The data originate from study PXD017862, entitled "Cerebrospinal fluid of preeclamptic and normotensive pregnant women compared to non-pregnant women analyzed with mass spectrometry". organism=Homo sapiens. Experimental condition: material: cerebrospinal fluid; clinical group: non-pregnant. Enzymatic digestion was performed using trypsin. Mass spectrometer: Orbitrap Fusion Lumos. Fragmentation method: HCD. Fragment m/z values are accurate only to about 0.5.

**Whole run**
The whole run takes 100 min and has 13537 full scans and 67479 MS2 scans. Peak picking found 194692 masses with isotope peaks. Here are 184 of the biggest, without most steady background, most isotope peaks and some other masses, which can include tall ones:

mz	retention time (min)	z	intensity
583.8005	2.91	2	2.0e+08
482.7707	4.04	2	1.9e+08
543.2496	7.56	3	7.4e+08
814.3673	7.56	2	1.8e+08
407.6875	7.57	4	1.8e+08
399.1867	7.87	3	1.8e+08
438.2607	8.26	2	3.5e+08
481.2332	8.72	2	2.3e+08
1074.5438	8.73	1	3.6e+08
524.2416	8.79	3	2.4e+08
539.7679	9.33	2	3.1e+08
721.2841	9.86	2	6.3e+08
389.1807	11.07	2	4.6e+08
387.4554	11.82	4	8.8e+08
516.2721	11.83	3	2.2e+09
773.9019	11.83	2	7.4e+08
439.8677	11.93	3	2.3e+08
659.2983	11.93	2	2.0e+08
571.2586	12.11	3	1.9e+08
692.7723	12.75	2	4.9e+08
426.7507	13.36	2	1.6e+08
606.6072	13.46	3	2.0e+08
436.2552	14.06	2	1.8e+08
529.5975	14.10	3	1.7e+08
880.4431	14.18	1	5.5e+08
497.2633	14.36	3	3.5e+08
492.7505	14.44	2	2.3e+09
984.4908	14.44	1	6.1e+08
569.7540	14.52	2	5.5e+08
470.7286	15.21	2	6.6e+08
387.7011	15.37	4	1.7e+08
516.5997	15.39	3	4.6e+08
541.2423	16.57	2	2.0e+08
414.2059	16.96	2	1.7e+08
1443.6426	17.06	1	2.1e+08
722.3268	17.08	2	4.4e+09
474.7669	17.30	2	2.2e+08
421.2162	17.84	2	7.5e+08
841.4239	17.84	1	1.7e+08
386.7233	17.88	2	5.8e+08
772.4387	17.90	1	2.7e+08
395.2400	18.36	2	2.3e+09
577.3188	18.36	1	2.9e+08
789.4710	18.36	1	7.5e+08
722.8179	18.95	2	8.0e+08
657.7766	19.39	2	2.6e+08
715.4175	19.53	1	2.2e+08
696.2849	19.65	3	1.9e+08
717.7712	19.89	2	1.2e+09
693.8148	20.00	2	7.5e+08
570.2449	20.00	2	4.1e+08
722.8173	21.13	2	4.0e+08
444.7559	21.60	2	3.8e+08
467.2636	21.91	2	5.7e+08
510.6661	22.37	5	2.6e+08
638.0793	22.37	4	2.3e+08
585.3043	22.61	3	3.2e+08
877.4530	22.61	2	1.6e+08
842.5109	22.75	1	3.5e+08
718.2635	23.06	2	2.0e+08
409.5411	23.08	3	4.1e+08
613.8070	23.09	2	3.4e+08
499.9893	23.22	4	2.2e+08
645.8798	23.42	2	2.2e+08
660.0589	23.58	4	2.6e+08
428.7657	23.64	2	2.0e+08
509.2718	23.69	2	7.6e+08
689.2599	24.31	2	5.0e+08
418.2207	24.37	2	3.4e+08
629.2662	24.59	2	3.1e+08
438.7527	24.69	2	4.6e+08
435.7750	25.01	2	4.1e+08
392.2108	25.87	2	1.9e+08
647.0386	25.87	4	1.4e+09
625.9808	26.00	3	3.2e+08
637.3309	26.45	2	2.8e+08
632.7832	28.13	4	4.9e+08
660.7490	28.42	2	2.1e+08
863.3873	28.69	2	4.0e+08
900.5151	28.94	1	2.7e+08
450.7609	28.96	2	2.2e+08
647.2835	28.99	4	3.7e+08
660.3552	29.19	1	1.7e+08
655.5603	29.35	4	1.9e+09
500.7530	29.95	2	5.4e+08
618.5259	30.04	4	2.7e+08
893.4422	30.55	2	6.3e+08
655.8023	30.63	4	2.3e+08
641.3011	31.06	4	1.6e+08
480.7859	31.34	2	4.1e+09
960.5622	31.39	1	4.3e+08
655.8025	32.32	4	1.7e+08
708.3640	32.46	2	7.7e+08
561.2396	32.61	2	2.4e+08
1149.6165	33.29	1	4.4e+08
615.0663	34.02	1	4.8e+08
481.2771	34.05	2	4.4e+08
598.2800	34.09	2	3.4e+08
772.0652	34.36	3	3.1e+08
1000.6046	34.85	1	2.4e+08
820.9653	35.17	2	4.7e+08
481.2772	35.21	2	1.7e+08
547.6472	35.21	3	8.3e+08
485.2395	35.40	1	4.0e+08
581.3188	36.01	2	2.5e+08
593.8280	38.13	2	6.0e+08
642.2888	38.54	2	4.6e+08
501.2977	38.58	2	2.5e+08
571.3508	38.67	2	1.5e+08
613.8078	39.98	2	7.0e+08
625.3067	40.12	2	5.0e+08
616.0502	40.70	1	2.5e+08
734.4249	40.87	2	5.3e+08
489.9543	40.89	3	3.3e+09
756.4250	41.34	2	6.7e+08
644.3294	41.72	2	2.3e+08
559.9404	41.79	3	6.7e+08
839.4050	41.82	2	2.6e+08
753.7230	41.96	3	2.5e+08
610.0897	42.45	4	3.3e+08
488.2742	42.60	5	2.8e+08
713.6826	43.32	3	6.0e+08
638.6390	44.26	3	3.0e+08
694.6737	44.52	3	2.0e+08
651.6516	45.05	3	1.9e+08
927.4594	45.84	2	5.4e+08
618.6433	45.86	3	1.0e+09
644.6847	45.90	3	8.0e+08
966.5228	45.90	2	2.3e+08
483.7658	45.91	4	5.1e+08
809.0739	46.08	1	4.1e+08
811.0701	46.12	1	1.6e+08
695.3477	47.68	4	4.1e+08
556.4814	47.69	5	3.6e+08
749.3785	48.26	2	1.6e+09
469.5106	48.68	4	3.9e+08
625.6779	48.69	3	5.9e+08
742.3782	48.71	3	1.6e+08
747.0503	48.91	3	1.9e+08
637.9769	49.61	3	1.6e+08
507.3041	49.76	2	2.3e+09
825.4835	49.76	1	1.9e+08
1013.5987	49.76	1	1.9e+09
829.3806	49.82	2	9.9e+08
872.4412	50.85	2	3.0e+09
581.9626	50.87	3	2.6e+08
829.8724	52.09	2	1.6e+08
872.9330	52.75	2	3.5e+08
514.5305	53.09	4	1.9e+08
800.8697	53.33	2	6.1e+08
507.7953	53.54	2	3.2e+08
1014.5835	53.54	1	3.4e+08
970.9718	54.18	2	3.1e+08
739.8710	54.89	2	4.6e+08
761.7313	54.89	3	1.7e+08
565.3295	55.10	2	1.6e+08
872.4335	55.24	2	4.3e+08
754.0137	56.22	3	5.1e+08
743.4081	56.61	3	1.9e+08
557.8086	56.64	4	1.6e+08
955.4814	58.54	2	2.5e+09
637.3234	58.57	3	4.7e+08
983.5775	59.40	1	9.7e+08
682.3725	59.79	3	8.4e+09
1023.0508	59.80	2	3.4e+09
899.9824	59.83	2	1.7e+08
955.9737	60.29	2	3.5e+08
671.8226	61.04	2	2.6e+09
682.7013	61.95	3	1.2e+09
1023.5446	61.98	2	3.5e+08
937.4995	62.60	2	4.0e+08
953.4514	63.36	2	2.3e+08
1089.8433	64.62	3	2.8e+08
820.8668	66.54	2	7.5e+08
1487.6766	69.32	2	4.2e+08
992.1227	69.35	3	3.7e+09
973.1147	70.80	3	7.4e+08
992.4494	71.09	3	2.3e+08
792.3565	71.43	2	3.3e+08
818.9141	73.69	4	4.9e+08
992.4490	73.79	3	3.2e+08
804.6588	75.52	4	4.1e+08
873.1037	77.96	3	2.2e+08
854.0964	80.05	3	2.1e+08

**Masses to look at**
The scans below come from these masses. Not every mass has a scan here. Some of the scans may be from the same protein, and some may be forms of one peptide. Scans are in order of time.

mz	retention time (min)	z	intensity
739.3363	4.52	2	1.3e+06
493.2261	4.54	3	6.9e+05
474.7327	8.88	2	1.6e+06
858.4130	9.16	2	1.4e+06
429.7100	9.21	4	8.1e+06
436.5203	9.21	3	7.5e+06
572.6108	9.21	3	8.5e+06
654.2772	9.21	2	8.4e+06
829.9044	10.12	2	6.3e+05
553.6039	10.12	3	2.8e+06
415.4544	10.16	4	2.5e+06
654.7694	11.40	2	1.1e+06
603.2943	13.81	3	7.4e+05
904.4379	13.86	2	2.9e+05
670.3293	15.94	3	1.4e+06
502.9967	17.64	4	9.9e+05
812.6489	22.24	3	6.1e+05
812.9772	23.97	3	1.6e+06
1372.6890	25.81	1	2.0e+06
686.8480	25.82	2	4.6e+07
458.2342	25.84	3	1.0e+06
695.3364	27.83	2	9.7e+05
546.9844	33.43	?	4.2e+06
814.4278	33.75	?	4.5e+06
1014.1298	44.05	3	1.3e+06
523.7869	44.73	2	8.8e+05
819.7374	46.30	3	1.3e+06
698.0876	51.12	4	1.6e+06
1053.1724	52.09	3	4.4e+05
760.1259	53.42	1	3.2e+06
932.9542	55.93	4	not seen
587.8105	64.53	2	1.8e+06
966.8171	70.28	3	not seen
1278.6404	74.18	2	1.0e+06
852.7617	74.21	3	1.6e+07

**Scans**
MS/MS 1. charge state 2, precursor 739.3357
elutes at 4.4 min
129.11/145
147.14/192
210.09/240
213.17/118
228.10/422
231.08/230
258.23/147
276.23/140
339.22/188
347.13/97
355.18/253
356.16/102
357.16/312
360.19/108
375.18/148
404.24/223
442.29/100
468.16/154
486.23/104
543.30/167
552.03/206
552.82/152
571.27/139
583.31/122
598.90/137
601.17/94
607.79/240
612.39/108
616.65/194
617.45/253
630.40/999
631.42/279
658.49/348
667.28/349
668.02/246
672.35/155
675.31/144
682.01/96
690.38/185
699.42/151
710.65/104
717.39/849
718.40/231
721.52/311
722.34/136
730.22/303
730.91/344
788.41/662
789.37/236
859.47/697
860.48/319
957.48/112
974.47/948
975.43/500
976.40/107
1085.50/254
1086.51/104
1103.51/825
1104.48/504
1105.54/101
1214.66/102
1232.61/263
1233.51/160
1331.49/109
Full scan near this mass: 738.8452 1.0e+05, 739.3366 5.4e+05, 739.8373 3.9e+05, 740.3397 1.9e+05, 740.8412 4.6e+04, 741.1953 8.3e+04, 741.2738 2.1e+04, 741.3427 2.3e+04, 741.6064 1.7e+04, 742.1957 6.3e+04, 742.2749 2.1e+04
Peaks accounted for: 147.14 = y1+ +K, 276.23 = y2+ +E, 404.24 = y3+ +K, 630.40 = y5+ +PE, 717.39 = y6+ +S, 788.41 = y7+ +A, 859.47 = y8+ +A, 974.47 = y9+ +D, 1103.51 = y10+ +Q[Deamidated], 1232.61 = y11+ +E, 667.28 = y12++ +T, 375.18 = b4+, 690.38 = b7+ +Q[Deamidated]DA, 1331.49 = b13+, 129.11 = y1-H2O+, 612.39 = y5-H2O+, 699.42 = y6-H2O+, 957.48 = y9-NH3+, 1085.50 = y10-H2O+, 228.10 = b3-H2O+, 357.16 = b4-H2O+, 486.23 = b5-H2O+, 601.17 = b6-H2O+, 672.35 = b7-H2O+, 347.13 = a4+, 730.22 = p-H2O++, 631.42 = y5+ isotope, 718.40 = y6+ isotope, 789.37 = y7+ isotope, 860.48 = y8+ isotope, 975.43 = y9+ isotope, 1104.48 = y10+ isotope, 1233.51 = y11+ isotope
Call: GSTEQ[Deamidated]DAASPEKEK
How sure: 0.98
Source protein: Amyloid beta precursor like protein 1 (APLP1, P51693)

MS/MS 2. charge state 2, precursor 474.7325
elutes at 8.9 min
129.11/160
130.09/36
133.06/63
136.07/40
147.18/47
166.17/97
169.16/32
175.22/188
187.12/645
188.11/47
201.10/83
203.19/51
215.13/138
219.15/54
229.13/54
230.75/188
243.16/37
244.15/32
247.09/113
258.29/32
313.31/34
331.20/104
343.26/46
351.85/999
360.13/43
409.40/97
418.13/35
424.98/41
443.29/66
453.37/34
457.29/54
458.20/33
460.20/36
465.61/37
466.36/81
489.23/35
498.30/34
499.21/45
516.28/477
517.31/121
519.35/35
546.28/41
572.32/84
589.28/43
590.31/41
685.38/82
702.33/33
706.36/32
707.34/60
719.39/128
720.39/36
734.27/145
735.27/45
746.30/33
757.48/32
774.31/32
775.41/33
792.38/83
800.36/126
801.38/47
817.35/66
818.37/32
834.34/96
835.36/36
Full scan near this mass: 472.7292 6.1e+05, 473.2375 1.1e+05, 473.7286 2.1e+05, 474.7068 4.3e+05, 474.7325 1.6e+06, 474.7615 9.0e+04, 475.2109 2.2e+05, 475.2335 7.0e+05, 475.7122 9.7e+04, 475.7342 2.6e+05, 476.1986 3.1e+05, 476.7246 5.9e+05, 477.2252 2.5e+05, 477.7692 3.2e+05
Peaks accounted for: 175.22 = y1+ +R, 331.20 = y2+ +R, 460.20 = y3+ +E, 589.28 = y4+ +E, 702.33 = y5+ +L, 351.85 = y5++, 817.35 = y6+ +D, 409.40 = y6++, 247.09 = b2+ +MD, 360.13 = b3+ +L, 489.23 = b4+ +E, 774.31 = b6+ +ER, 443.29 = y3-NH3+, 572.32 = y4-NH3+, 685.38 = y5-NH3+, 800.36 = y6-NH3+, 229.13 = b2-H2O+, 219.15 = a2+, 801.38 = y6-NH3+ isotope, 818.37 = y6+ isotope
Call: MDLEERR
How sure: 0.99
Source protein: Amyloid beta precursor like protein 1 (APLP1, P51693)

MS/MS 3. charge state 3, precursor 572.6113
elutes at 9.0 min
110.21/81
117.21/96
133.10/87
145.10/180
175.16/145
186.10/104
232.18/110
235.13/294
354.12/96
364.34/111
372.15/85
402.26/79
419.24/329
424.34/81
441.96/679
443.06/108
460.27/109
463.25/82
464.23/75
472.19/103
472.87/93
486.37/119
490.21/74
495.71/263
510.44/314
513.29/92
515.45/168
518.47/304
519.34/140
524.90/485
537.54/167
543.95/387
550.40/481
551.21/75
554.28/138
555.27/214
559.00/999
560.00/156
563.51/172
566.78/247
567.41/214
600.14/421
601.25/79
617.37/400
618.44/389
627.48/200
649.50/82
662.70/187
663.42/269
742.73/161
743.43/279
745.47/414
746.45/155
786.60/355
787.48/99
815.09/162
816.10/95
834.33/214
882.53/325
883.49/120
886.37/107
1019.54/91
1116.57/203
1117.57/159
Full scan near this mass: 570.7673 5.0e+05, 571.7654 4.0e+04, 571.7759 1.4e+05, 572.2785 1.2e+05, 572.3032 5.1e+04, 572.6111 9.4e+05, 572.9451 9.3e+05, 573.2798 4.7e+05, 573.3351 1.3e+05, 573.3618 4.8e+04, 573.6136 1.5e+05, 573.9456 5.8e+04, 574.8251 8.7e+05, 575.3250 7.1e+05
Peaks accounted for: 175.16 = y1+ +R, 419.24 = y3+ +PF, 518.47 = y4+ +V, 617.37 = y5+ +V, 745.47 = y6+ +Q, 882.53 = y7+ +H, 441.96 = y7++, 1019.54 = y8+ +H, 510.44 = y8++, 1116.57 = y9+ +P, 559.00 = y9++, 627.48 = y10++ +H, 742.73 = y12++ +C[Carbamidomethyl]A, 495.71 = y12+++, 786.60 = y13++ +S, 524.90 = y13+++, 815.09 = y14++ +G, 543.95 = y14+++, 145.10 = b2+ +SG, 232.18 = b3+ +S, 463.25 = b5+ +C[Carbamidomethyl]A, 834.33 = b8+ +HPH, 486.37 = b9++ +H, 550.40 = b10++ +Q, 649.50 = b12++ +VV, 402.26 = y3-NH3+, 490.21 = y12-NH3+++, 600.14 = b6+ or b11++, 566.78 = p-H2O+++, 110.21 = imm(H), 519.34 = y4+ isotope, 746.45 = y6+ isotope, 883.49 = y7+ isotope, 1117.57 = y9+ isotope
Call: SGSC[Carbamidomethyl]AHPHHQVVPFR
How sure: 0.99
Source protein: Amyloid beta precursor like protein 1 (APLP1, P51693)

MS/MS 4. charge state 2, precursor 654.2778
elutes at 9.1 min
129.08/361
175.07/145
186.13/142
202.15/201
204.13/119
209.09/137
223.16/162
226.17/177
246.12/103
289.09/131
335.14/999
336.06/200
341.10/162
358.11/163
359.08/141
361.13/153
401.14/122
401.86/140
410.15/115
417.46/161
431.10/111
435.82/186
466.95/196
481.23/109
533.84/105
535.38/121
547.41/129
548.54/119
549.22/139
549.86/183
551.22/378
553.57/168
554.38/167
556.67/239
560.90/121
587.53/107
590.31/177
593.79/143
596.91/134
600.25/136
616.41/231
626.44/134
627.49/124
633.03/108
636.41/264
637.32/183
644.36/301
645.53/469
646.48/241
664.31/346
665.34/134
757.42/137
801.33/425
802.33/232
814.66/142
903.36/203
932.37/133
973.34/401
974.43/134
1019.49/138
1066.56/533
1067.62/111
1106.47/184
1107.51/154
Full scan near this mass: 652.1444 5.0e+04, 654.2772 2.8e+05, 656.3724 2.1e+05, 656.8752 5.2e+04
Peaks accounted for: 175.07 = y1+ +R, 335.14 = y2+ +C[Carbamidomethyl], 551.22 = y4+ +TD, 664.31 = y5+ +I, 801.33 = y6+ +H, 401.14 = y6++, 932.37 = y7+ +M, 1019.49 = y8+ +S, 1106.47 = y9+ +S, 202.15 = b2+ +SN, 289.09 = b3+ +S, 644.36 = b6+ +SMH, 757.42 = b7+ +I, 973.34 = b9+ +TD, 358.11 = b4-H2O+, 645.53 = p-H2O++, 665.34 = y5+ isotope, 802.33 = y6+ isotope, 974.43 = b9+ isotope, 1107.51 = y9+ isotope
Call: SNSSMHITDC[Carbamidomethyl]R
How sure: 0.99
Source protein: Ribonuclease pancreatic (RNASE1, P07998)

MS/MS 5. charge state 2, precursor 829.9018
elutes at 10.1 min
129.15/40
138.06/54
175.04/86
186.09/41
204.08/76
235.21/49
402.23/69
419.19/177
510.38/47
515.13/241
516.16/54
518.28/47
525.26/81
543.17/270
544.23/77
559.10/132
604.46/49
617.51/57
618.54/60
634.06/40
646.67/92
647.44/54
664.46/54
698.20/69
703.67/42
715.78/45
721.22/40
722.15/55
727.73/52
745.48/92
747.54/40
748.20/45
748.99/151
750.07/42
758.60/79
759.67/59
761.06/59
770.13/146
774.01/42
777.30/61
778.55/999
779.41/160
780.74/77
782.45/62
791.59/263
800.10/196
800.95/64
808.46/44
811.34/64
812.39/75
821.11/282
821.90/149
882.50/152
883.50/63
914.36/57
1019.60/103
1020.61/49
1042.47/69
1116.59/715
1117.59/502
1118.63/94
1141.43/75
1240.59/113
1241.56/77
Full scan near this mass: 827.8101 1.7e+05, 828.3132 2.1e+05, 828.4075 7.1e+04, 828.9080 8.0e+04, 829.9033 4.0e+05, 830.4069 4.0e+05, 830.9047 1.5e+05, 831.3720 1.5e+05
Against scan 3, the neutral mass is about 57.02 Da lighter. Recurring here: that scan's y4+, y5+, y6+, y7+, y8+, y8++, y9+ and y9++. Moved by the same mass: scan 3's b8+ to 777.30.
Peaks accounted for: 175.04 = y1+ +R, 419.19 = y3+ +PF, 518.28 = y4+ +V, 617.51 = y5+ +V, 745.48 = y6+ +Q, 882.50 = y7+ +H, 1019.60 = y8+ +H, 510.38 = y8++, 1116.59 = y9+ +P, 559.10 = y9++, 543.17 = b6+, 777.30 = b8+ +PH, 914.36 = b9+ +H, 1042.47 = b10+ +Q, 1141.43 = b11+ +V, 1240.59 = b12+ +V, 402.23 = y3-NH3+, 748.99 = y13-H2O++, 525.26 = b6-H2O+, 204.08 = a3+, 515.13 = a6+, 821.11 = p-H2O++, 544.23 = b6+ isotope, 883.50 = y7+ isotope, 1020.61 = y8+ isotope, 1117.59 = y9+ isotope, 1241.56 = b12+ isotope
Call: SGSCAHPHHQVVPFR
How sure: 0.99
Source protein: Amyloid beta precursor like protein 1 (APLP1, P51693)

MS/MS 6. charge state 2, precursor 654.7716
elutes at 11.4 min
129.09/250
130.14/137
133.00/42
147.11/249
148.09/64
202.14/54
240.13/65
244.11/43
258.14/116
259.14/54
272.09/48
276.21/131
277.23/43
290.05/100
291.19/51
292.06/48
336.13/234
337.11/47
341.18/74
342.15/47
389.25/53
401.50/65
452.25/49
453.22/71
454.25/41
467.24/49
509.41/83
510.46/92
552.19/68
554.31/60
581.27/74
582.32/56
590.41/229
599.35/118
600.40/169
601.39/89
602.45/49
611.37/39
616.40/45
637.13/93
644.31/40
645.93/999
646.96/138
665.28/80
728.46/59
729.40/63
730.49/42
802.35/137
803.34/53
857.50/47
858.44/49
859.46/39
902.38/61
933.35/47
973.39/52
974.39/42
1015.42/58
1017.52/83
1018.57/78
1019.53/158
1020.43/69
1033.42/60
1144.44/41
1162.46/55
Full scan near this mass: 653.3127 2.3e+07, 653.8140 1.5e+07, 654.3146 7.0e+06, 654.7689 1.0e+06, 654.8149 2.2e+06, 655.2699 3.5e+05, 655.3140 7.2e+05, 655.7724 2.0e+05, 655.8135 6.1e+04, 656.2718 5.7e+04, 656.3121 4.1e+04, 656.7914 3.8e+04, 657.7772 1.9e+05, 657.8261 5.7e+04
Against scan 4, this peptide measures about 0.99 Da heavier. Recurring here: that scan's b2+, b6+ and b9+.
Peaks accounted for: 336.13 = y2+ +C[Carbamidomethyl]R[Deamidated], 552.19 = y4+ +TD, 665.28 = y5+ +I, 802.35 = y6+ +H, 933.35 = y7+ +M, 467.24 = y7++, 554.31 = y9++ +SS, 611.37 = y10++ +N, 202.14 = b2+ +SN, 644.31 = b6+, 858.44 = b8+ +IT, 973.39 = b9+ +D, 272.09 = b3-NH3+, 645.93 = p-H2O++, 803.34 = y6+ isotope
Call: SNSSMHITDC[Carbamidomethyl]R[Deamidated]
How sure: 0.80
Close rivals: something else, 0.20
Source protein: Ribonuclease pancreatic (RNASE1, P07998), if the peptide is right

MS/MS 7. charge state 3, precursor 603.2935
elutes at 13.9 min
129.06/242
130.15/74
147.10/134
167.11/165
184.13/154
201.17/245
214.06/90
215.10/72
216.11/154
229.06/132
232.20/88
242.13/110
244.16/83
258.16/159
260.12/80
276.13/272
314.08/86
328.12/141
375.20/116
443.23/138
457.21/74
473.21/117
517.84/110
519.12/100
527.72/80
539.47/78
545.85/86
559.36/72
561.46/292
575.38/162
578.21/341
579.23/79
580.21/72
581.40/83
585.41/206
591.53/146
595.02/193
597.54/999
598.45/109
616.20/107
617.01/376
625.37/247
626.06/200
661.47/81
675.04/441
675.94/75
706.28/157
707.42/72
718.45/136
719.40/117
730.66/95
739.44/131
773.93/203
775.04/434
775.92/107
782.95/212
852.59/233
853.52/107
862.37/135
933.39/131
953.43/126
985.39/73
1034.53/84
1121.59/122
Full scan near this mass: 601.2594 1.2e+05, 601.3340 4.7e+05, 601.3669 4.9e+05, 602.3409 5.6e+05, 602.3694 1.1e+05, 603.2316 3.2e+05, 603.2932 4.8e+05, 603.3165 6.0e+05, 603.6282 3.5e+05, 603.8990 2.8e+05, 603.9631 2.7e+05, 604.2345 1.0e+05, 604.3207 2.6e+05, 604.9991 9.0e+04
Peaks accounted for: 147.10 = y1+ +K, 578.21 = y5+, 706.28 = y6+ +K, 862.37 = y8+ +GV, 933.39 = y9+ +A, 1034.53 = y10+ +T, 517.84 = y10++, 1121.59 = y11+ +S, 561.46 = y11++, 625.37 = y12++ +Q, 675.04 = y13++ +V, 739.44 = y14++ +E, 775.04 = y15++ +A, 260.12 = b2+ +QM, 559.36 = b5+ +AEV, 129.06 = y1-H2O+, 216.11 = y2-H2O+, 242.13 = b2-H2O+, 314.08 = b3-NH3+, 985.39 = b10-H2O+, 616.20 = b12++ or y12-H2O++, 597.54 = p-H2O+++, 579.23 = y5+ isotope, 707.42 = y6+ isotope
Call: QMAEVQSTAGVKPSC[Carbamidomethyl]SK
How sure: 0.99
Source protein: Neurexin-1 (NRXN1, Q9ULB1)

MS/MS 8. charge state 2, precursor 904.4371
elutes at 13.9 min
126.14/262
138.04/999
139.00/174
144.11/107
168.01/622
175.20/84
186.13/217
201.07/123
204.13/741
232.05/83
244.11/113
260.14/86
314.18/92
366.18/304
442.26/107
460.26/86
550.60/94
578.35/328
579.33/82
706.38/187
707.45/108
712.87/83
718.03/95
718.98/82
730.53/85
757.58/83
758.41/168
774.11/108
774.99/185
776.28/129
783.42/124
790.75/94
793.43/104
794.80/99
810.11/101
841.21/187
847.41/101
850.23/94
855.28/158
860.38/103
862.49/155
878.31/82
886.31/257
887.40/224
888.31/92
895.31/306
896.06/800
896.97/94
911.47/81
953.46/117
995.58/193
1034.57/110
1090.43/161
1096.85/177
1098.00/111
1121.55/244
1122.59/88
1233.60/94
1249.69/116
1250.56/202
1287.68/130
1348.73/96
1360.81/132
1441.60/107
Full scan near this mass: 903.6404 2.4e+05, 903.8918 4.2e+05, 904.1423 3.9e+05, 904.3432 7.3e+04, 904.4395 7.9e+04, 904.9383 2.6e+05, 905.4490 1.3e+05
Same neutral mass as scan 7, at another charge and at about the same time. Recurring here: scan 7's b2+, y5+, y6+, y8+, y10+, y11+ and y15++.
Peaks accounted for: 578.35 = y5+, 706.38 = y6+ +K, 862.49 = y8+ +GV, 1034.57 = y10+ +TA, 1121.55 = y11+ +S, 1249.69 = y12+ +Q, 1348.73 = y13+ +V, 774.99 = y15++ +AE, 260.14 = b2+ +QM, 460.26 = b4+ +AE, 314.18 = b3-NH3+, 442.26 = b4-H2O+, 232.05 = a2+, 895.31 = p-H2O++, 579.33 = y5+ isotope, 707.45 = y6+ isotope, 1122.59 = y11+ isotope
Call: QMAEVQSTAGVKPSC[Carbamidomethyl]SK
How sure: 0.99
Source protein: Neurexin-1 (NRXN1, Q9ULB1)

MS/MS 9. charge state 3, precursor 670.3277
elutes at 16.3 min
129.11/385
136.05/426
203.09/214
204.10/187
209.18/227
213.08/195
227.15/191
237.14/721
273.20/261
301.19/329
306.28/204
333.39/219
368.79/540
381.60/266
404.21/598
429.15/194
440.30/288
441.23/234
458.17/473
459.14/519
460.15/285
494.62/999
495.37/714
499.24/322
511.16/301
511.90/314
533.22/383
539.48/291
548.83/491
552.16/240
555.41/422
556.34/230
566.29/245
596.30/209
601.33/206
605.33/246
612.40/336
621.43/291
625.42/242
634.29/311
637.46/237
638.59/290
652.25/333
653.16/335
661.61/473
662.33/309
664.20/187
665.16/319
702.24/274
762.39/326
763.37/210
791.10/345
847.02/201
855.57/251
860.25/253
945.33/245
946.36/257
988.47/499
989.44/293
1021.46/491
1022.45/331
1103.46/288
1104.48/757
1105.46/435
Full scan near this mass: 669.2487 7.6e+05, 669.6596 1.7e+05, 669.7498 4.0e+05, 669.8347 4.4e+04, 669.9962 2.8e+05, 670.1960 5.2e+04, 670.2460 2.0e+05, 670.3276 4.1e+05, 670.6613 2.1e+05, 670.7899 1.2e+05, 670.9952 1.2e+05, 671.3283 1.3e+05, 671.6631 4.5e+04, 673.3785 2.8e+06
Peaks accounted for: 306.28 = y2+ +MR, 634.29 = y5+ +AQQ[Deamidated], 762.39 = y6+ +K, 381.60 = y6++, 988.47 = y8+ +PE, 494.62 = y8++, 1103.46 = y9+ +D, 552.16 = y9++, 637.46 = y11++ +AV, 791.10 = y14++ +HVA, 301.19 = b2+ +HY, 429.15 = b3+ +Q, 566.29 = b4+ +H, 665.16 = b5+ +V, 333.39 = b5++, 404.21 = b7++ +AA, 1021.46 = b9+ +VD, 511.16 = b9++, 612.40 = b16+++, 273.20 = a2+, 368.79 = b6++ or y9+++, 136.05 = imm(Y), 763.37 = y6+ isotope, 989.44 = y8+ isotope, 1022.45 = b9+ isotope
Call: HYQHVAAVDPEKAQQ[Deamidated]MR
How sure: 0.65
Close rivals: HYQHVAAVDPEKAQ[Deamidated]QMR, 0.35
Positional isomers that this scan does not fully resolve.
Source protein: Amyloid beta precursor like protein 1 (APLP1, P51693)

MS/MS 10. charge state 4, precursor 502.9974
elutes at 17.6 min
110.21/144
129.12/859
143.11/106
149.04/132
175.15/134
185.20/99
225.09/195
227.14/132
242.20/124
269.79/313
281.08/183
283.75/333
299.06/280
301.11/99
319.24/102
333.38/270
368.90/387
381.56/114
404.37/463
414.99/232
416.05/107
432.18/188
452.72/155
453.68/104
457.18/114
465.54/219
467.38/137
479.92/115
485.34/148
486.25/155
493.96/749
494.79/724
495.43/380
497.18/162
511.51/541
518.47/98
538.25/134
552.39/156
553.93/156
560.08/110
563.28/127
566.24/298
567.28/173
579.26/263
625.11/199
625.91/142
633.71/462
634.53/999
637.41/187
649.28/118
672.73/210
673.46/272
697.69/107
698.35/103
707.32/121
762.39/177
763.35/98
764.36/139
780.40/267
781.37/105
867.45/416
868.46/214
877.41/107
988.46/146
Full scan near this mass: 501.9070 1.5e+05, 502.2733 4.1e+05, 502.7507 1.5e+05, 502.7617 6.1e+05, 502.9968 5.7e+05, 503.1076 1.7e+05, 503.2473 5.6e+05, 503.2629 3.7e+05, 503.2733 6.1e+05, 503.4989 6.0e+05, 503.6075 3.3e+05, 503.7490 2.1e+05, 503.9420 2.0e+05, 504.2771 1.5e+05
Peaks accounted for: 175.15 = y1+ +R, 563.28 = y4+ +Q[Deamidated]QM, 634.53 = y5+ +A, 762.39 = y6+ +K, 988.46 = y8+ +PE, 552.39 = y9++ +D, 672.73 = y12++ +AAV, 301.11 = b2+ +HY, 566.24 = b4+ +QH, 283.75 = b4++, 333.38 = b5++ +V, 404.37 = b7++ +AA, 511.51 = b9++ +VD, 560.08 = b10++ +P, 368.90 = b6++ or y9+++, 637.41 = y11++ or a5+, 763.35 = y6+ isotope
Call: HYQHVAAVDPEKAQ[Deamidated]QMR
How sure: 0.70
Close rivals: HYQHVAAVDPEKAQQ[Deamidated]MR, 0.25
Positional isomers that this scan does not fully resolve.
Source protein: Amyloid beta precursor like protein 1 (APLP1, P51693)

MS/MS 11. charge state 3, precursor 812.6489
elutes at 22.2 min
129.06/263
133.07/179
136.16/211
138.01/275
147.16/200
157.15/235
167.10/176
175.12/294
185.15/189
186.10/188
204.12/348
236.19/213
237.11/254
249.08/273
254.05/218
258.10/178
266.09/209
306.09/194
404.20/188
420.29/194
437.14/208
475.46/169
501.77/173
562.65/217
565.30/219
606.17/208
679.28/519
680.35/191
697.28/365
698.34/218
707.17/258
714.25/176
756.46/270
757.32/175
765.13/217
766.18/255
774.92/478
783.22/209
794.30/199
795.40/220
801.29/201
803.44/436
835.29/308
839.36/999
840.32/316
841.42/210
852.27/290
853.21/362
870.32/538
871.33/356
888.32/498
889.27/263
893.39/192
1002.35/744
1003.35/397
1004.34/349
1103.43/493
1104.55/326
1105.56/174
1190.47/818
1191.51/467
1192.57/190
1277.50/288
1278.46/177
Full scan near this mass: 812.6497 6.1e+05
Peaks accounted for: 175.12 = y1+ +R, 306.09 = y2+ +M, 437.14 = y3+ +M, 565.30 = y4+ +Q, 679.28 = y5+ +N, 839.36 = y6+ +C[Carbamidomethyl], 1002.35 = y7+ +Y, 501.77 = y7++, 1103.43 = y8+ +T, 1190.47 = y9+ +S, 1277.50 = y10+ +S, 774.92 = y13++ +PSS, 266.09 = b2+ +QH, 714.25 = b6+, 801.29 = b7+ +S, 888.32 = b8+ +S, 157.15 = y1-H2O+, 249.08 = b2-NH3+, 783.22 = b7-H2O+, 870.32 = b8-H2O+ or b16-H2O++, 136.16 = imm(Y), 680.35 = y5+ isotope, 840.32 = y6+ isotope, 889.27 = b8+ isotope, 1003.35 = y7+ isotope, 1104.55 = y8+ isotope, 1191.51 = y9+ isotope, 1278.46 = y10+ isotope
Call: QHMDSDSSPSSSSTYC[Carbamidomethyl]NQMMR
How sure: 0.99
Source protein: Ribonuclease pancreatic (RNASE1, P07998)

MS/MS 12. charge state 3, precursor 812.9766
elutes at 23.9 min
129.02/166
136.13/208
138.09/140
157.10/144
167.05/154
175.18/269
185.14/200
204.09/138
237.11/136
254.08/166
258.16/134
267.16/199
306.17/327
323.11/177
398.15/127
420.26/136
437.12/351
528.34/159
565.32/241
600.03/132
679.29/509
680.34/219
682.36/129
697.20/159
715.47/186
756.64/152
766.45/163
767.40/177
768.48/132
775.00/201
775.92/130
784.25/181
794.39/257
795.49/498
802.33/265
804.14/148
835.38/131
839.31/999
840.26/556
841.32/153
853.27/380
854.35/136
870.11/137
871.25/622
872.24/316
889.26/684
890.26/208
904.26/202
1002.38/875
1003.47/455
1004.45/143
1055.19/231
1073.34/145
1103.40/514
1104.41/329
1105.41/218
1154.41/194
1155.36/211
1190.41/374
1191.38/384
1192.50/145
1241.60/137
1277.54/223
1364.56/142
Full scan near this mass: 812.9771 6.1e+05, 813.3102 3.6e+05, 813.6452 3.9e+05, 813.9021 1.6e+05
Against scan 11, the neutral mass is about 0.98 Da heavier. Shared peaks include that scan's y4+, y5+, y6+, y7+, y8+, y9+, y10+ and y13++.
Peaks accounted for: 175.18 = y1+ +R, 306.17 = y2+ +M, 437.12 = y3+ +M, 565.32 = y4+ +Q, 679.29 = y5+ +N, 839.31 = y6+ +C[Carbamidomethyl], 1002.38 = y7+ +Y, 1103.40 = y8+ +T, 1190.41 = y9+ +S, 1277.54 = y10+ +S, 1364.56 = y11+ +S, 775.00 = y13++ +PS, 1154.41 = y20++, 267.16 = b2+ +Q[Deamidated]H, 398.15 = b3+ +M, 802.33 = b7+, 889.26 = b8+ +S, 1073.34 = b10+ +PS, 157.10 = y1-H2O+, 697.20 = b6-H2O+, 784.25 = b7-H2O+, 528.34 = b10-H2O++, 420.26 = y6++ or y3-NH3+, 871.25 = b8-H2O+ or b16-H2O++, 136.13 = imm(Y), 680.34 = y5+ isotope, 840.26 = y6+ isotope, 890.26 = b8+ isotope, 1003.47 = y7+ isotope, 1104.41 = y8+ isotope
Call: Q[Deamidated]HMDSDSSPSSSSTYC[Carbamidomethyl]NQMMR
How sure: 0.98
Source protein: Ribonuclease pancreatic (RNASE1, P07998)

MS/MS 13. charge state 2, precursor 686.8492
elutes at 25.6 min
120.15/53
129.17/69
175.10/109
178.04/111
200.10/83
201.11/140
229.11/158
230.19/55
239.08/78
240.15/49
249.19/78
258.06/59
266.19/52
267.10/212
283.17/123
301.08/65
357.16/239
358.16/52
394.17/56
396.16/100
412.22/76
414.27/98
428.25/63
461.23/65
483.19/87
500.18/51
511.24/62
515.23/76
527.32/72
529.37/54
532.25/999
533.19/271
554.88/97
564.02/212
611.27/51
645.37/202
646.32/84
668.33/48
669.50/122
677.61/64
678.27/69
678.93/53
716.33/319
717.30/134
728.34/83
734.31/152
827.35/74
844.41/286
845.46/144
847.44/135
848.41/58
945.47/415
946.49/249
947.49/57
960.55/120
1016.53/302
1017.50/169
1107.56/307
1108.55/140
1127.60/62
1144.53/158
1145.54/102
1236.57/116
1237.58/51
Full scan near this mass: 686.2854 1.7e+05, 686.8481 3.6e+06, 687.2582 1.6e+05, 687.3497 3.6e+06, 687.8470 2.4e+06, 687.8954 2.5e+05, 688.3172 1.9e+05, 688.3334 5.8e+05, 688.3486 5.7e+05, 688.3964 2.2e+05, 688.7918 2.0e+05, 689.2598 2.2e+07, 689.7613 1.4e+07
Peaks accounted for: 175.10 = y1+ +R, 532.25 = y4+ +PME, 645.37 = y5+ +I, 716.33 = y6+ +A, 844.41 = y7+ +Q, 945.47 = y8+ +T, 1016.53 = y9+ +A, 1144.53 = y10+ +Q, 229.11 = b2+ +VE, 357.16 = b3+ +Q, 428.25 = b4+ +A, 529.37 = b5+ +T, 728.34 = b7+ +QA, 515.23 = y4-NH3+, 827.35 = y7-NH3+, 1127.60 = y10-NH3+, 564.02 = y10-H2O++, 511.24 = b5-H2O+, 201.11 = a2+, 358.16 = b3+ isotope, 533.19 = y4+ isotope, 646.32 = y5+ isotope, 717.30 = y6+ isotope, 845.46 = y7+ isotope, 946.49 = y8+ isotope, 1017.50 = y9+ isotope, 1145.54 = y10+ isotope
Call: VEQATQAIPMER
How sure: 0.99
Source protein: Amyloid beta precursor like protein 1 (APLP1, P51693)

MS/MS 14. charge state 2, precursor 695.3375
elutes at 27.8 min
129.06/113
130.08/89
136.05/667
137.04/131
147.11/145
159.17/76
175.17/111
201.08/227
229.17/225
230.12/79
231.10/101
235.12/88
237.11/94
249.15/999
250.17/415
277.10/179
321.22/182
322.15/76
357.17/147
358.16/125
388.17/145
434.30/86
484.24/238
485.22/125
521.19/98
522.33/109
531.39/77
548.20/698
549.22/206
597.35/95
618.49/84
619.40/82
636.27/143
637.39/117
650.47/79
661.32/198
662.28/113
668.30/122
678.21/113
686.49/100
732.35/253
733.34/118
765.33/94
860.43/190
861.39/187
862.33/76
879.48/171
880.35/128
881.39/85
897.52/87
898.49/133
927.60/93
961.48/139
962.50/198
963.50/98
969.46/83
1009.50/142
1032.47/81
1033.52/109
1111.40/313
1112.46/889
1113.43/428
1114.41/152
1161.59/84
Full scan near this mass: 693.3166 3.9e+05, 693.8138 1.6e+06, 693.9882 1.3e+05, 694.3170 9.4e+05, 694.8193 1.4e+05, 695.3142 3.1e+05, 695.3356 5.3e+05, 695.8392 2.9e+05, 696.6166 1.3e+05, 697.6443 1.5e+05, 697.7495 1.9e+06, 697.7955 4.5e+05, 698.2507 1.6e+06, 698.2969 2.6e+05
Peaks accounted for: 175.17 = y1+ +R, 548.20 = y4+ +PM[Oxidation]E, 661.32 = y5+ +I, 732.35 = y6+ +A, 860.43 = y7+ +Q, 961.48 = y8+ +T, 1032.47 = y9+ +A, 1161.59 = y10+ +Q[Deamidated], 229.17 = b2+ +VE, 358.16 = b3+ +Q[Deamidated], 531.39 = y4-NH3+, 201.08 = a2+, 686.49 = p-H2O++, 549.22 = y4+ isotope, 662.28 = y5+ isotope, 733.34 = y6+ isotope
Call: VEQ[Deamidated]ATQAIPM[Oxidation]ER
How sure: 0.50
Close rivals: VEQATQ[Deamidated]AIPM[Oxidation]ER, 0.40; VEQ[Deamidated]ATQAIP[Oxidation]MER, 0.05
Positional isomers that this scan does not fully resolve.
Source protein: Amyloid beta precursor like protein 1 (APLP1, P51693)

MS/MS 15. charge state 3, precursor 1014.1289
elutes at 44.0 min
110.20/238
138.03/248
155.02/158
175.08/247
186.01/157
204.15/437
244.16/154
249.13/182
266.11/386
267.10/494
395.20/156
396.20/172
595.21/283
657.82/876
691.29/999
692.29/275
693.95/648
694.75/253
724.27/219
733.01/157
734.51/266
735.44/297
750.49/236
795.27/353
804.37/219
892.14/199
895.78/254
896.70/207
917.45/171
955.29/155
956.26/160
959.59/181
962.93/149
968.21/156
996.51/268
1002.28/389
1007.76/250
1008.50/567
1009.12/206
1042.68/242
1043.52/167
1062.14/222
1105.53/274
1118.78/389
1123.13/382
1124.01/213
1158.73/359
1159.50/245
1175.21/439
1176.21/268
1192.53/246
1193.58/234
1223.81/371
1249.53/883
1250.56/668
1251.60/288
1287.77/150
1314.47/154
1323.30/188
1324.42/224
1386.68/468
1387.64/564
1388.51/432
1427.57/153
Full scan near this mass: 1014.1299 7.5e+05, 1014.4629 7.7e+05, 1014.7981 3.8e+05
Peaks accounted for: 175.08 = y1+ +R, 691.29 = y6+, 804.37 = y7+ +L, 917.45 = y8+ +L, 1105.53 = y10+ +GM, 1192.53 = y11+ +S, 1249.53 = y12+ +G, 1386.68 = y13+ +H, 693.95 = y13++, 750.49 = y14++ +L, 892.14 = y17++ +GLI, 956.26 = y18++ +Q, 1123.13 = y21++ +C[Carbamidomethyl]SS, 1158.73 = y22++ +A, 1387.64 = y26++, 267.10 = b2+ +HQ[Deamidated], 396.20 = b3+ +E, 595.21 = b5+ +AQ, 724.27 = b6+ +E, 795.27 = b7+ +A, 955.29 = b8+ +C[Carbamidomethyl], 1314.47 = b12+, 657.82 = b12++, 1427.57 = b13+ +L, 895.78 = b16++ +ILH, 996.51 = b19++ +GSG, 1062.14 = b20++ +M, 1118.78 = b21++ +L, 1175.21 = b22++ +L, 1223.81 = b23++ +P, 249.13 = b2-H2O+, 968.21 = b18++ or y27+++, 1007.76 = p-H2O+++, 692.29 = y6+ isotope, 1193.58 = y11+ isotope, 1250.56 = y12+ isotope
Call: HQ[Deamidated]EAQEAC[Carbamidomethyl]SSQGLILHGSGMLLPC[Carbamidomethyl]GSDR with an M+1 precursor
How sure: 0.90
Source protein: Amyloid beta precursor like protein 1 (APLP1, P51693)

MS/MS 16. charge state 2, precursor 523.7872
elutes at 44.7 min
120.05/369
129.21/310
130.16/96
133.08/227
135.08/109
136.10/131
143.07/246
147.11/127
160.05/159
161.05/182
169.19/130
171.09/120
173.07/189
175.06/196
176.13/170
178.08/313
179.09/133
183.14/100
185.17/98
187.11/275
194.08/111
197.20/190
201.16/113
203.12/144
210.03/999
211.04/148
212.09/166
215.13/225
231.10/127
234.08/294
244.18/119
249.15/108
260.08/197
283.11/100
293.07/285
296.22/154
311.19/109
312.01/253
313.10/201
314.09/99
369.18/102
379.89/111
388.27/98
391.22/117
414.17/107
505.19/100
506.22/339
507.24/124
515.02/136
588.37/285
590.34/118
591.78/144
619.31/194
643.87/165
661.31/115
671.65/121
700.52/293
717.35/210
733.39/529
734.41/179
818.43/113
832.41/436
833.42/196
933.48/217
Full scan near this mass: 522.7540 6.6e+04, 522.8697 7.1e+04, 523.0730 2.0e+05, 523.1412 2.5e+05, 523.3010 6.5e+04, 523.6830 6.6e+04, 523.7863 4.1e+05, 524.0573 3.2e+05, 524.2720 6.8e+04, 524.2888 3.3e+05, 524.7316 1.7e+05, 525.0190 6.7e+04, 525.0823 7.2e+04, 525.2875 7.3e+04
Peaks accounted for: 175.06 = y1+ +R, 391.22 = y3+ +CI, 506.22 = y4+ +D, 619.31 = y5+ +L, 733.39 = y6+ +N, 832.41 = y7+ +V, 933.48 = y8+ +T, 215.13 = b2+ +LT, 197.20 = b2-H2O+, 296.22 = b3-H2O+, 187.11 = a2+, 515.02 = p-H2O++, 507.24 = y4+ isotope, 734.41 = y6+ isotope, 833.42 = y7+ isotope
Call: LTVNLDCIR
How sure: 0.85
Close rivals: LTVNLDCLR, 0.15
The sequence fits with Ile and with Leu.
Source protein: Neurexin-1 (NRXN1, Q9ULB1) (or a close relative)

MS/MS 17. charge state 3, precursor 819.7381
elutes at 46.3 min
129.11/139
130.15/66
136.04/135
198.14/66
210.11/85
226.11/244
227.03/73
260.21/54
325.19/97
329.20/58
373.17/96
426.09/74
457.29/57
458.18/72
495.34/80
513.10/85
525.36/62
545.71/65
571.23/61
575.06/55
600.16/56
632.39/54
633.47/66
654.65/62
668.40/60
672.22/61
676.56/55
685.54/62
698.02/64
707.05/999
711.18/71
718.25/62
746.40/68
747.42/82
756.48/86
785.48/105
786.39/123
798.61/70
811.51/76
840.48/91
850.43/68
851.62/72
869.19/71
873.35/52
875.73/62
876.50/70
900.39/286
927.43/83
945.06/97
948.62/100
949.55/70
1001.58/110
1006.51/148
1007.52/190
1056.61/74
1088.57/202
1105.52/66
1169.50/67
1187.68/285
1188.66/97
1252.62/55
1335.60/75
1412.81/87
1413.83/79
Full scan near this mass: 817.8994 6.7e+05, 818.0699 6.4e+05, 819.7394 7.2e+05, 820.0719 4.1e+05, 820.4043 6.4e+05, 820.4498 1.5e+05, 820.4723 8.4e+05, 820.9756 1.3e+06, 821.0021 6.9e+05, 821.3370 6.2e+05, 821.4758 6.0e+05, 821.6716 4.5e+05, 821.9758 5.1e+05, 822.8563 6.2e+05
Peaks accounted for: 260.21 = y2+ +IK, 632.39 = y5+ +PQF, 1006.51 = y8+ +MQ[Deamidated]N, 1105.52 = y9+ +V, 1001.58 = y17++, 672.22 = b6+, 785.48 = b7+ +L, 948.62 = b8+ +Y, 129.11 = y1-H2O+, 1088.57 = y9-NH3+, 136.04 = imm(Y), 949.55 = b8+ isotope
Call: IRGESELYTSDTVMQ[Deamidated]NPQFIK
How sure: 0.45
Close rivals: IRGESELYTSDTVMQN[Deamidated]PQFIK, 0.25; IRGESELYTSDTVMQNPQ[Deamidated]FIK, 0.25
Positional isomers that this scan does not fully resolve.
Source protein: Semaphorin-7A (SEMA7A, O75326)

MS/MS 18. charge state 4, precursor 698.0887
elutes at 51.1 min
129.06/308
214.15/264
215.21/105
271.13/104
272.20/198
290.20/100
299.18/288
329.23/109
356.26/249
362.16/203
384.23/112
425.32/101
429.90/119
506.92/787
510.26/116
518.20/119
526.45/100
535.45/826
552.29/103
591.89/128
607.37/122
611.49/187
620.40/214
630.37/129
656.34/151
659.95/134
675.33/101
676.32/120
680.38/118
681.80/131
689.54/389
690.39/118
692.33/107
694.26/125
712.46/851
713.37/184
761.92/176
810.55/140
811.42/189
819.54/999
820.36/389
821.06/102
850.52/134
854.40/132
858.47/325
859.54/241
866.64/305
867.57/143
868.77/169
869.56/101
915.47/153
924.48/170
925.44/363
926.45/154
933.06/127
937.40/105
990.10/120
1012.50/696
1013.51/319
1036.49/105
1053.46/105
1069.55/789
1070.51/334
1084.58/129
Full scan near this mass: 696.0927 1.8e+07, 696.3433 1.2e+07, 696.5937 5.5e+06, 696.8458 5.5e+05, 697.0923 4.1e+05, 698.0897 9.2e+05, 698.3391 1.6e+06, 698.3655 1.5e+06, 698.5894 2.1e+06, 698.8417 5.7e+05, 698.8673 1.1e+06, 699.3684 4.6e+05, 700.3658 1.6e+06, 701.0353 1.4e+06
Peaks accounted for: 552.29 = y4+, 811.42 = y6+ +VC[Carbamidomethyl], 925.44 = y7+ +N, 1053.46 = y8+ +Q, 1084.58 = b9+, 607.37 = b10++ +E, 761.92 = b13++ +PLV, 819.54 = b14++ +D, 933.06 = b16++ +VQ, 990.10 = b17++ +N, 129.06 = y1-H2O+, 271.13 = b2-H2O+, 272.20 = b2-NH3+, 810.55 = b14-H2O++, 712.46 = y5+ or b12++, 926.45 = y7+ isotope
Call: C[Carbamidomethyl]KPVN[Deamidated]TFVHEPLVDVQNVC[Carbamidomethyl]FQ[Deamidated]EK
How sure: 0.75
Close rivals: something else, 0.25
Source protein: Ribonuclease pancreatic (RNASE1, P07998), if the peptide is right

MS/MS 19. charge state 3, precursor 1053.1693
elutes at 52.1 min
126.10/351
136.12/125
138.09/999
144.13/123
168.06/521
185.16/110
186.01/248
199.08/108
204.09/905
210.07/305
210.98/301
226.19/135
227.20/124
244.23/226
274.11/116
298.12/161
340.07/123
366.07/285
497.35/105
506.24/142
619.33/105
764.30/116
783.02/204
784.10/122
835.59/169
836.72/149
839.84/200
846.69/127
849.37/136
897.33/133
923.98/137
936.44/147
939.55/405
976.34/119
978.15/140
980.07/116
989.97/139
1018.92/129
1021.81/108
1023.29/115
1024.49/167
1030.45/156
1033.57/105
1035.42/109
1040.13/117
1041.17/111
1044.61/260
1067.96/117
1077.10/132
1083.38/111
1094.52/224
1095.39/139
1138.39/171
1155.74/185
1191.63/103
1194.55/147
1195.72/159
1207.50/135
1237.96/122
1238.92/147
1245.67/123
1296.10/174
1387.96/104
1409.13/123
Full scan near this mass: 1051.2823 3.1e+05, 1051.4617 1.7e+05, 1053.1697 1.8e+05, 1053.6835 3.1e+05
Peaks accounted for: -
Call: no reliable match

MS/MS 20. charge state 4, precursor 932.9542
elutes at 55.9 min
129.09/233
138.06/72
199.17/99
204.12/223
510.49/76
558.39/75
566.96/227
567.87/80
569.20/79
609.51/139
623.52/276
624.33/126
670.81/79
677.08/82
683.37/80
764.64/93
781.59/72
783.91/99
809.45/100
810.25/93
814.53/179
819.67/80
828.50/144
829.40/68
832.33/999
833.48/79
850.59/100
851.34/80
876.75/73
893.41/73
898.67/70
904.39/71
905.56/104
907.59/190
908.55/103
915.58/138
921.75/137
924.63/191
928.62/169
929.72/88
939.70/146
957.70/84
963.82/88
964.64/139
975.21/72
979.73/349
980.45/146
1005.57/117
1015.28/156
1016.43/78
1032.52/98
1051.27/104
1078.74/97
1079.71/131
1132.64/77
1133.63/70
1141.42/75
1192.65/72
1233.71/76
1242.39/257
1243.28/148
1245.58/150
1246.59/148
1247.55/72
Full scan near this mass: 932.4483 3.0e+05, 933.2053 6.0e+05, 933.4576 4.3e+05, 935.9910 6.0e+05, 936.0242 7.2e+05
Peaks accounted for: 204.12 = y2+ +GK, 904.39 = y7+, 1032.52 = y8+ +Q, 1051.27 = y18++, 1132.64 = b9+, 566.96 = b9++, 814.53 = b14++, 907.59 = b16++ +AD, 963.82 = b17++ +L, 1078.74 = b19++ +TQ, 1192.65 = b21++ +ID, 129.09 = y1-H2O+, 1005.57 = b18-H2O++, 199.17 = a2+, 623.52 = b10++ or y10++, 828.50 = y22+++ or b22+++, 1242.39 = b22++ or y22++, 1245.58 = y10+ or b10+, 1133.63 = b9+ isotope
Call: ILKDHNC[Carbamidomethyl]HNLPEGVADLTQIDVNVQDHFWDGK with an M+1 precursor
How sure: 0.75
Close rivals: ILKDHNC[Carbamidomethyl]HNLPEGVADLTQIDVN[Deamidated]VQDHFWDGK, 0.10; something else, 0.15
Source protein: Scrapie-responsive protein 1 (SCRG1, O75711)

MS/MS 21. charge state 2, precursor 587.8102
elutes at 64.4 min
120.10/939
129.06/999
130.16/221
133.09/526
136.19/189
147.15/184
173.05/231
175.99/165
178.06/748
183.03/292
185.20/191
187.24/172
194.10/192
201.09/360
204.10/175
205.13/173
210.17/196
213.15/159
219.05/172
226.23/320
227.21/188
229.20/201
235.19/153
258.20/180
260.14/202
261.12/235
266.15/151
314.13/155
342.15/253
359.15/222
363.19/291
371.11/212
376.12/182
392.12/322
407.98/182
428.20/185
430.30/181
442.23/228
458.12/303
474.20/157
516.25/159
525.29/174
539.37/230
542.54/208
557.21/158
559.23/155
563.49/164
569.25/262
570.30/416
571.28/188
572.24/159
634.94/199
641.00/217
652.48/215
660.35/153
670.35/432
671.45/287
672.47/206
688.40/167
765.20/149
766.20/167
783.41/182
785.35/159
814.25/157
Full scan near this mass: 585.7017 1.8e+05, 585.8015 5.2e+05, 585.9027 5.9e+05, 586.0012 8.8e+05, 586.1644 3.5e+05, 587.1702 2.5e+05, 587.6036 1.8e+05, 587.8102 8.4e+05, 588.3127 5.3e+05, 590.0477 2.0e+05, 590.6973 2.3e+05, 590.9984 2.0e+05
Peaks accounted for: 133.09 = y2+ +GG, 204.10 = y3+ +A, 261.12 = y4+ +G, 392.12 = y5+ +M, 201.09 = b2+ +EA, 557.21 = b6+, 670.35 = b7+ +L, 783.41 = b8+ +I, 183.03 = b2-H2O+, 173.05 = a2+, 359.15 = a4+
Call: EAVSGLLIMGAGG
How sure: 0.99
Source protein: Amyloid beta precursor like protein 1 (APLP1, P51693)

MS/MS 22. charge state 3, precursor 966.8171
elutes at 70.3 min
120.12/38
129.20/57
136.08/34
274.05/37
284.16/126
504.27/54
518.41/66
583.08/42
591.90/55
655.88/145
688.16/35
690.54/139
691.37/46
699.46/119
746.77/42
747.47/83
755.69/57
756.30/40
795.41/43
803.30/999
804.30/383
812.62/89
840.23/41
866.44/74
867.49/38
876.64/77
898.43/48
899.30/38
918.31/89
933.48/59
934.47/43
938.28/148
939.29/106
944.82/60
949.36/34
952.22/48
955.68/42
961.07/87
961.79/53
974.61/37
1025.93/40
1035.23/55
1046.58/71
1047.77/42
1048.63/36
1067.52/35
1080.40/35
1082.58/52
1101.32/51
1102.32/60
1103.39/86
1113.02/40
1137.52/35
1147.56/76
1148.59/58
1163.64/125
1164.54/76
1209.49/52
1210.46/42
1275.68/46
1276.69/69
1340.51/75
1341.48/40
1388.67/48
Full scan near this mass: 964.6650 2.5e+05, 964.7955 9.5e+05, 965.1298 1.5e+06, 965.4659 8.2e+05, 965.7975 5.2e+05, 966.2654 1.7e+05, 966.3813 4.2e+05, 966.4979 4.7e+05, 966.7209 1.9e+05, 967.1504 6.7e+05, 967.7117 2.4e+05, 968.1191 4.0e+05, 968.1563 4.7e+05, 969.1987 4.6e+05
Peaks accounted for: 933.48 = y8+, 1046.58 = y9+ +L, 1147.56 = y10+ +T, 1275.68 = y11+ +Q, 1388.67 = y12+ +L, 898.43 = b8+, 518.41 = b9++ +H, 591.90 = b10++ +F, 655.88 = b11++ +Q, 699.46 = b12++ +S, 812.62 = b14++ +IL, 876.64 = b15++ +Q, 690.54 = b12-H2O++, 803.30 = b14-H2O++, 918.31 = b16-H2O++, 1103.39 = b19-H2O++, 961.07 = p-H2O+++, 120.12 = imm(F), 934.47 = y8+ isotope, 1047.77 = y9+ isotope, 1148.59 = y10+ isotope
Call: ADRQALNEHFQSILQTLEEQVSGER
How sure: 0.99
Source protein: Amyloid beta precursor like protein 1 (APLP1, P51693)

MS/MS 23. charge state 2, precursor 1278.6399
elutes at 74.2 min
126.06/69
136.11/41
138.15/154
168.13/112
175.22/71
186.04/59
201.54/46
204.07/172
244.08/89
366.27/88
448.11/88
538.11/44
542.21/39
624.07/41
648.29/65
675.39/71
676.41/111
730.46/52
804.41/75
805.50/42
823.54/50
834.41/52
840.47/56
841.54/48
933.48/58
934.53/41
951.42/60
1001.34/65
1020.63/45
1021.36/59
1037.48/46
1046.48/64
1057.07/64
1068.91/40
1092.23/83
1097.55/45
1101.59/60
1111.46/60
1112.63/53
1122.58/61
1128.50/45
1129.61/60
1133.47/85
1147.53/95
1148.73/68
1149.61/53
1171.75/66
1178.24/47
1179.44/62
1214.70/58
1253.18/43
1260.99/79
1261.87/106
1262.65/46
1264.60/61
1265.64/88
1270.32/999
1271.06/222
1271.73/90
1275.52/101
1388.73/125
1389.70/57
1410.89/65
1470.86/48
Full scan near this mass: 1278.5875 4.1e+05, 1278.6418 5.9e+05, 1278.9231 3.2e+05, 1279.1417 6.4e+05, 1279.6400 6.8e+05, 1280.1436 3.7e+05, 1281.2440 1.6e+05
Compared with scan 22, this peptide measures about 342.16 Da lighter. The peaks in common include that scan's y8+, y9+, y10+, y11+ and y12+.
Peaks accounted for: 175.22 = y1+ +R, 448.11 = y4+ +SGE, 804.41 = y7+ +EQV, 933.48 = y8+ +E, 1046.48 = y9+ +L, 1147.53 = y10+ +T, 1275.52 = y11+ +Q, 1388.73 = y12+ +L, 1122.58 = y19++, 1214.70 = y21++ +AL, 840.47 = b7+, 1129.61 = y10-H2O+, 676.41 = b6-NH3+, 951.42 = b8-NH3+, 1037.48 = b9-H2O+, 1264.60 = b11-NH3+, 805.50 = y7+ isotope, 934.53 = y8+ isotope, 1148.73 = y10+ isotope, 1389.70 = y12+ isotope
Call: QALNEHFQSILQTLEEQVSGER
How sure: 0.99
Source protein: Amyloid beta precursor like protein 1 (APLP1, P51693)

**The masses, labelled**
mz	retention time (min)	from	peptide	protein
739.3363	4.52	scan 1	GSTEQ[Deamidated]DAASPEKEK	APLP1
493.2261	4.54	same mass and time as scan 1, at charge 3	GSTEQ[Deamidated]DAASPEKEK	APLP1
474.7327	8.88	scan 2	MDLEERR	APLP1
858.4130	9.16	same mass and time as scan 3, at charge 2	SGSC[Carbamidomethyl]AHPHHQVVPFR	APLP1
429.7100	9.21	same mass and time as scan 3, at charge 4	SGSC[Carbamidomethyl]AHPHHQVVPFR	APLP1
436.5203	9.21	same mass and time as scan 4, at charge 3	SNSSMHITDC[Carbamidomethyl]R	RNASE1
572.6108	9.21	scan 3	SGSC[Carbamidomethyl]AHPHHQVVPFR	APLP1
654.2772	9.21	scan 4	SNSSMHITDC[Carbamidomethyl]R	RNASE1
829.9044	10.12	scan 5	SGSCAHPHHQVVPFR	APLP1
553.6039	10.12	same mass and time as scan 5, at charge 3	SGSCAHPHHQVVPFR	APLP1
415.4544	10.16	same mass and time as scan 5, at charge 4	SGSCAHPHHQVVPFR	APLP1
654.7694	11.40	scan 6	SNSSMHITDC[Carbamidomethyl]R[Deamidated] (uncertain)	RNASE1, if the peptide is right
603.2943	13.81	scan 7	QMAEVQSTAGVKPSC[Carbamidomethyl]SK	NRXN1
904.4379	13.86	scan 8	QMAEVQSTAGVKPSC[Carbamidomethyl]SK	NRXN1
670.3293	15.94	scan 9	HYQHVAAVDPEKAQQ[Deamidated]MR (site uncertain)	APLP1
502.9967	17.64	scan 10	HYQHVAAVDPEKAQ[Deamidated]QMR (site uncertain)	APLP1
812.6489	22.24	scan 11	QHMDSDSSPSSSSTYC[Carbamidomethyl]NQMMR	RNASE1
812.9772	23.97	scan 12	Q[Deamidated]HMDSDSSPSSSSTYC[Carbamidomethyl]NQMMR	RNASE1
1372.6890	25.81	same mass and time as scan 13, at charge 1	VEQATQAIPMER	APLP1
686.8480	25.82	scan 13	VEQATQAIPMER	APLP1
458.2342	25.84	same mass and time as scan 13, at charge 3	VEQATQAIPMER	APLP1
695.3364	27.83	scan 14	VEQ[Deamidated]ATQAIPM[Oxidation]ER (site uncertain)	APLP1
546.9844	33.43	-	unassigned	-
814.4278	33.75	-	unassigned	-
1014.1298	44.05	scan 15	HQ[Deamidated]EAQEAC[Carbamidomethyl]SSQGLILHGSGMLLPC[Carbamidomethyl]GSDR with an M+1 precursor	APLP1
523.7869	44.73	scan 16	LTVNLDCIR	NRXN1 (or a close relative)
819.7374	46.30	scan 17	IRGESELYTSDTVMQ[Deamidated]NPQFIK (site uncertain)	SEMA7A
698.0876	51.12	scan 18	C[Carbamidomethyl]KPVN[Deamidated]TFVHEPLVDVQNVC[Carbamidomethyl]FQ[Deamidated]EK (uncertain)	RNASE1, if the peptide is right
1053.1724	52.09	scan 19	unassigned	-
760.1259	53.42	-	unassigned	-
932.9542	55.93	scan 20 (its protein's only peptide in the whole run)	ILKDHNC[Carbamidomethyl]HNLPEGVADLTQIDVNVQDHFWDGK with an M+1 precursor (modification uncertain)	SCRG1 (rests on one peptide)
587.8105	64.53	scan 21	EAVSGLLIMGAGG	APLP1
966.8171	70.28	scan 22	ADRQALNEHFQSILQTLEEQVSGER	APLP1
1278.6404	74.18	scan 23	QALNEHFQSILQTLEEQVSGER	APLP1
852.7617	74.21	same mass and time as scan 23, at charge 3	QALNEHFQSILQTLEEQVSGER	APLP1

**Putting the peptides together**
- Scans 1, 2, 3, 5, 9, 10, 13, 14, 15, 21, 22 and 23: 9 peptides of Amyloid beta precursor like protein 1 (APLP1, P51693). These scans cover residues 107-118, 125-139, 174-201, 315-321, 345-369, 430-446, 526-539 and 580-592 of its 650 residues.
- Scans 4, 11 and 12: 2 peptides of Ribonuclease pancreatic (RNASE1, P07998). These scans cover residues 39-59 and 103-113 of its 156 residues. Scans 6 and 18 may belong here too.
- Scans 7, 8 and 16: 2 peptides of Neurexin-1 (NRXN1, Q9ULB1). These scans cover residues 658-674 and 778-786 of its 1477 residues. 1 of the peptides could also come from a close relative.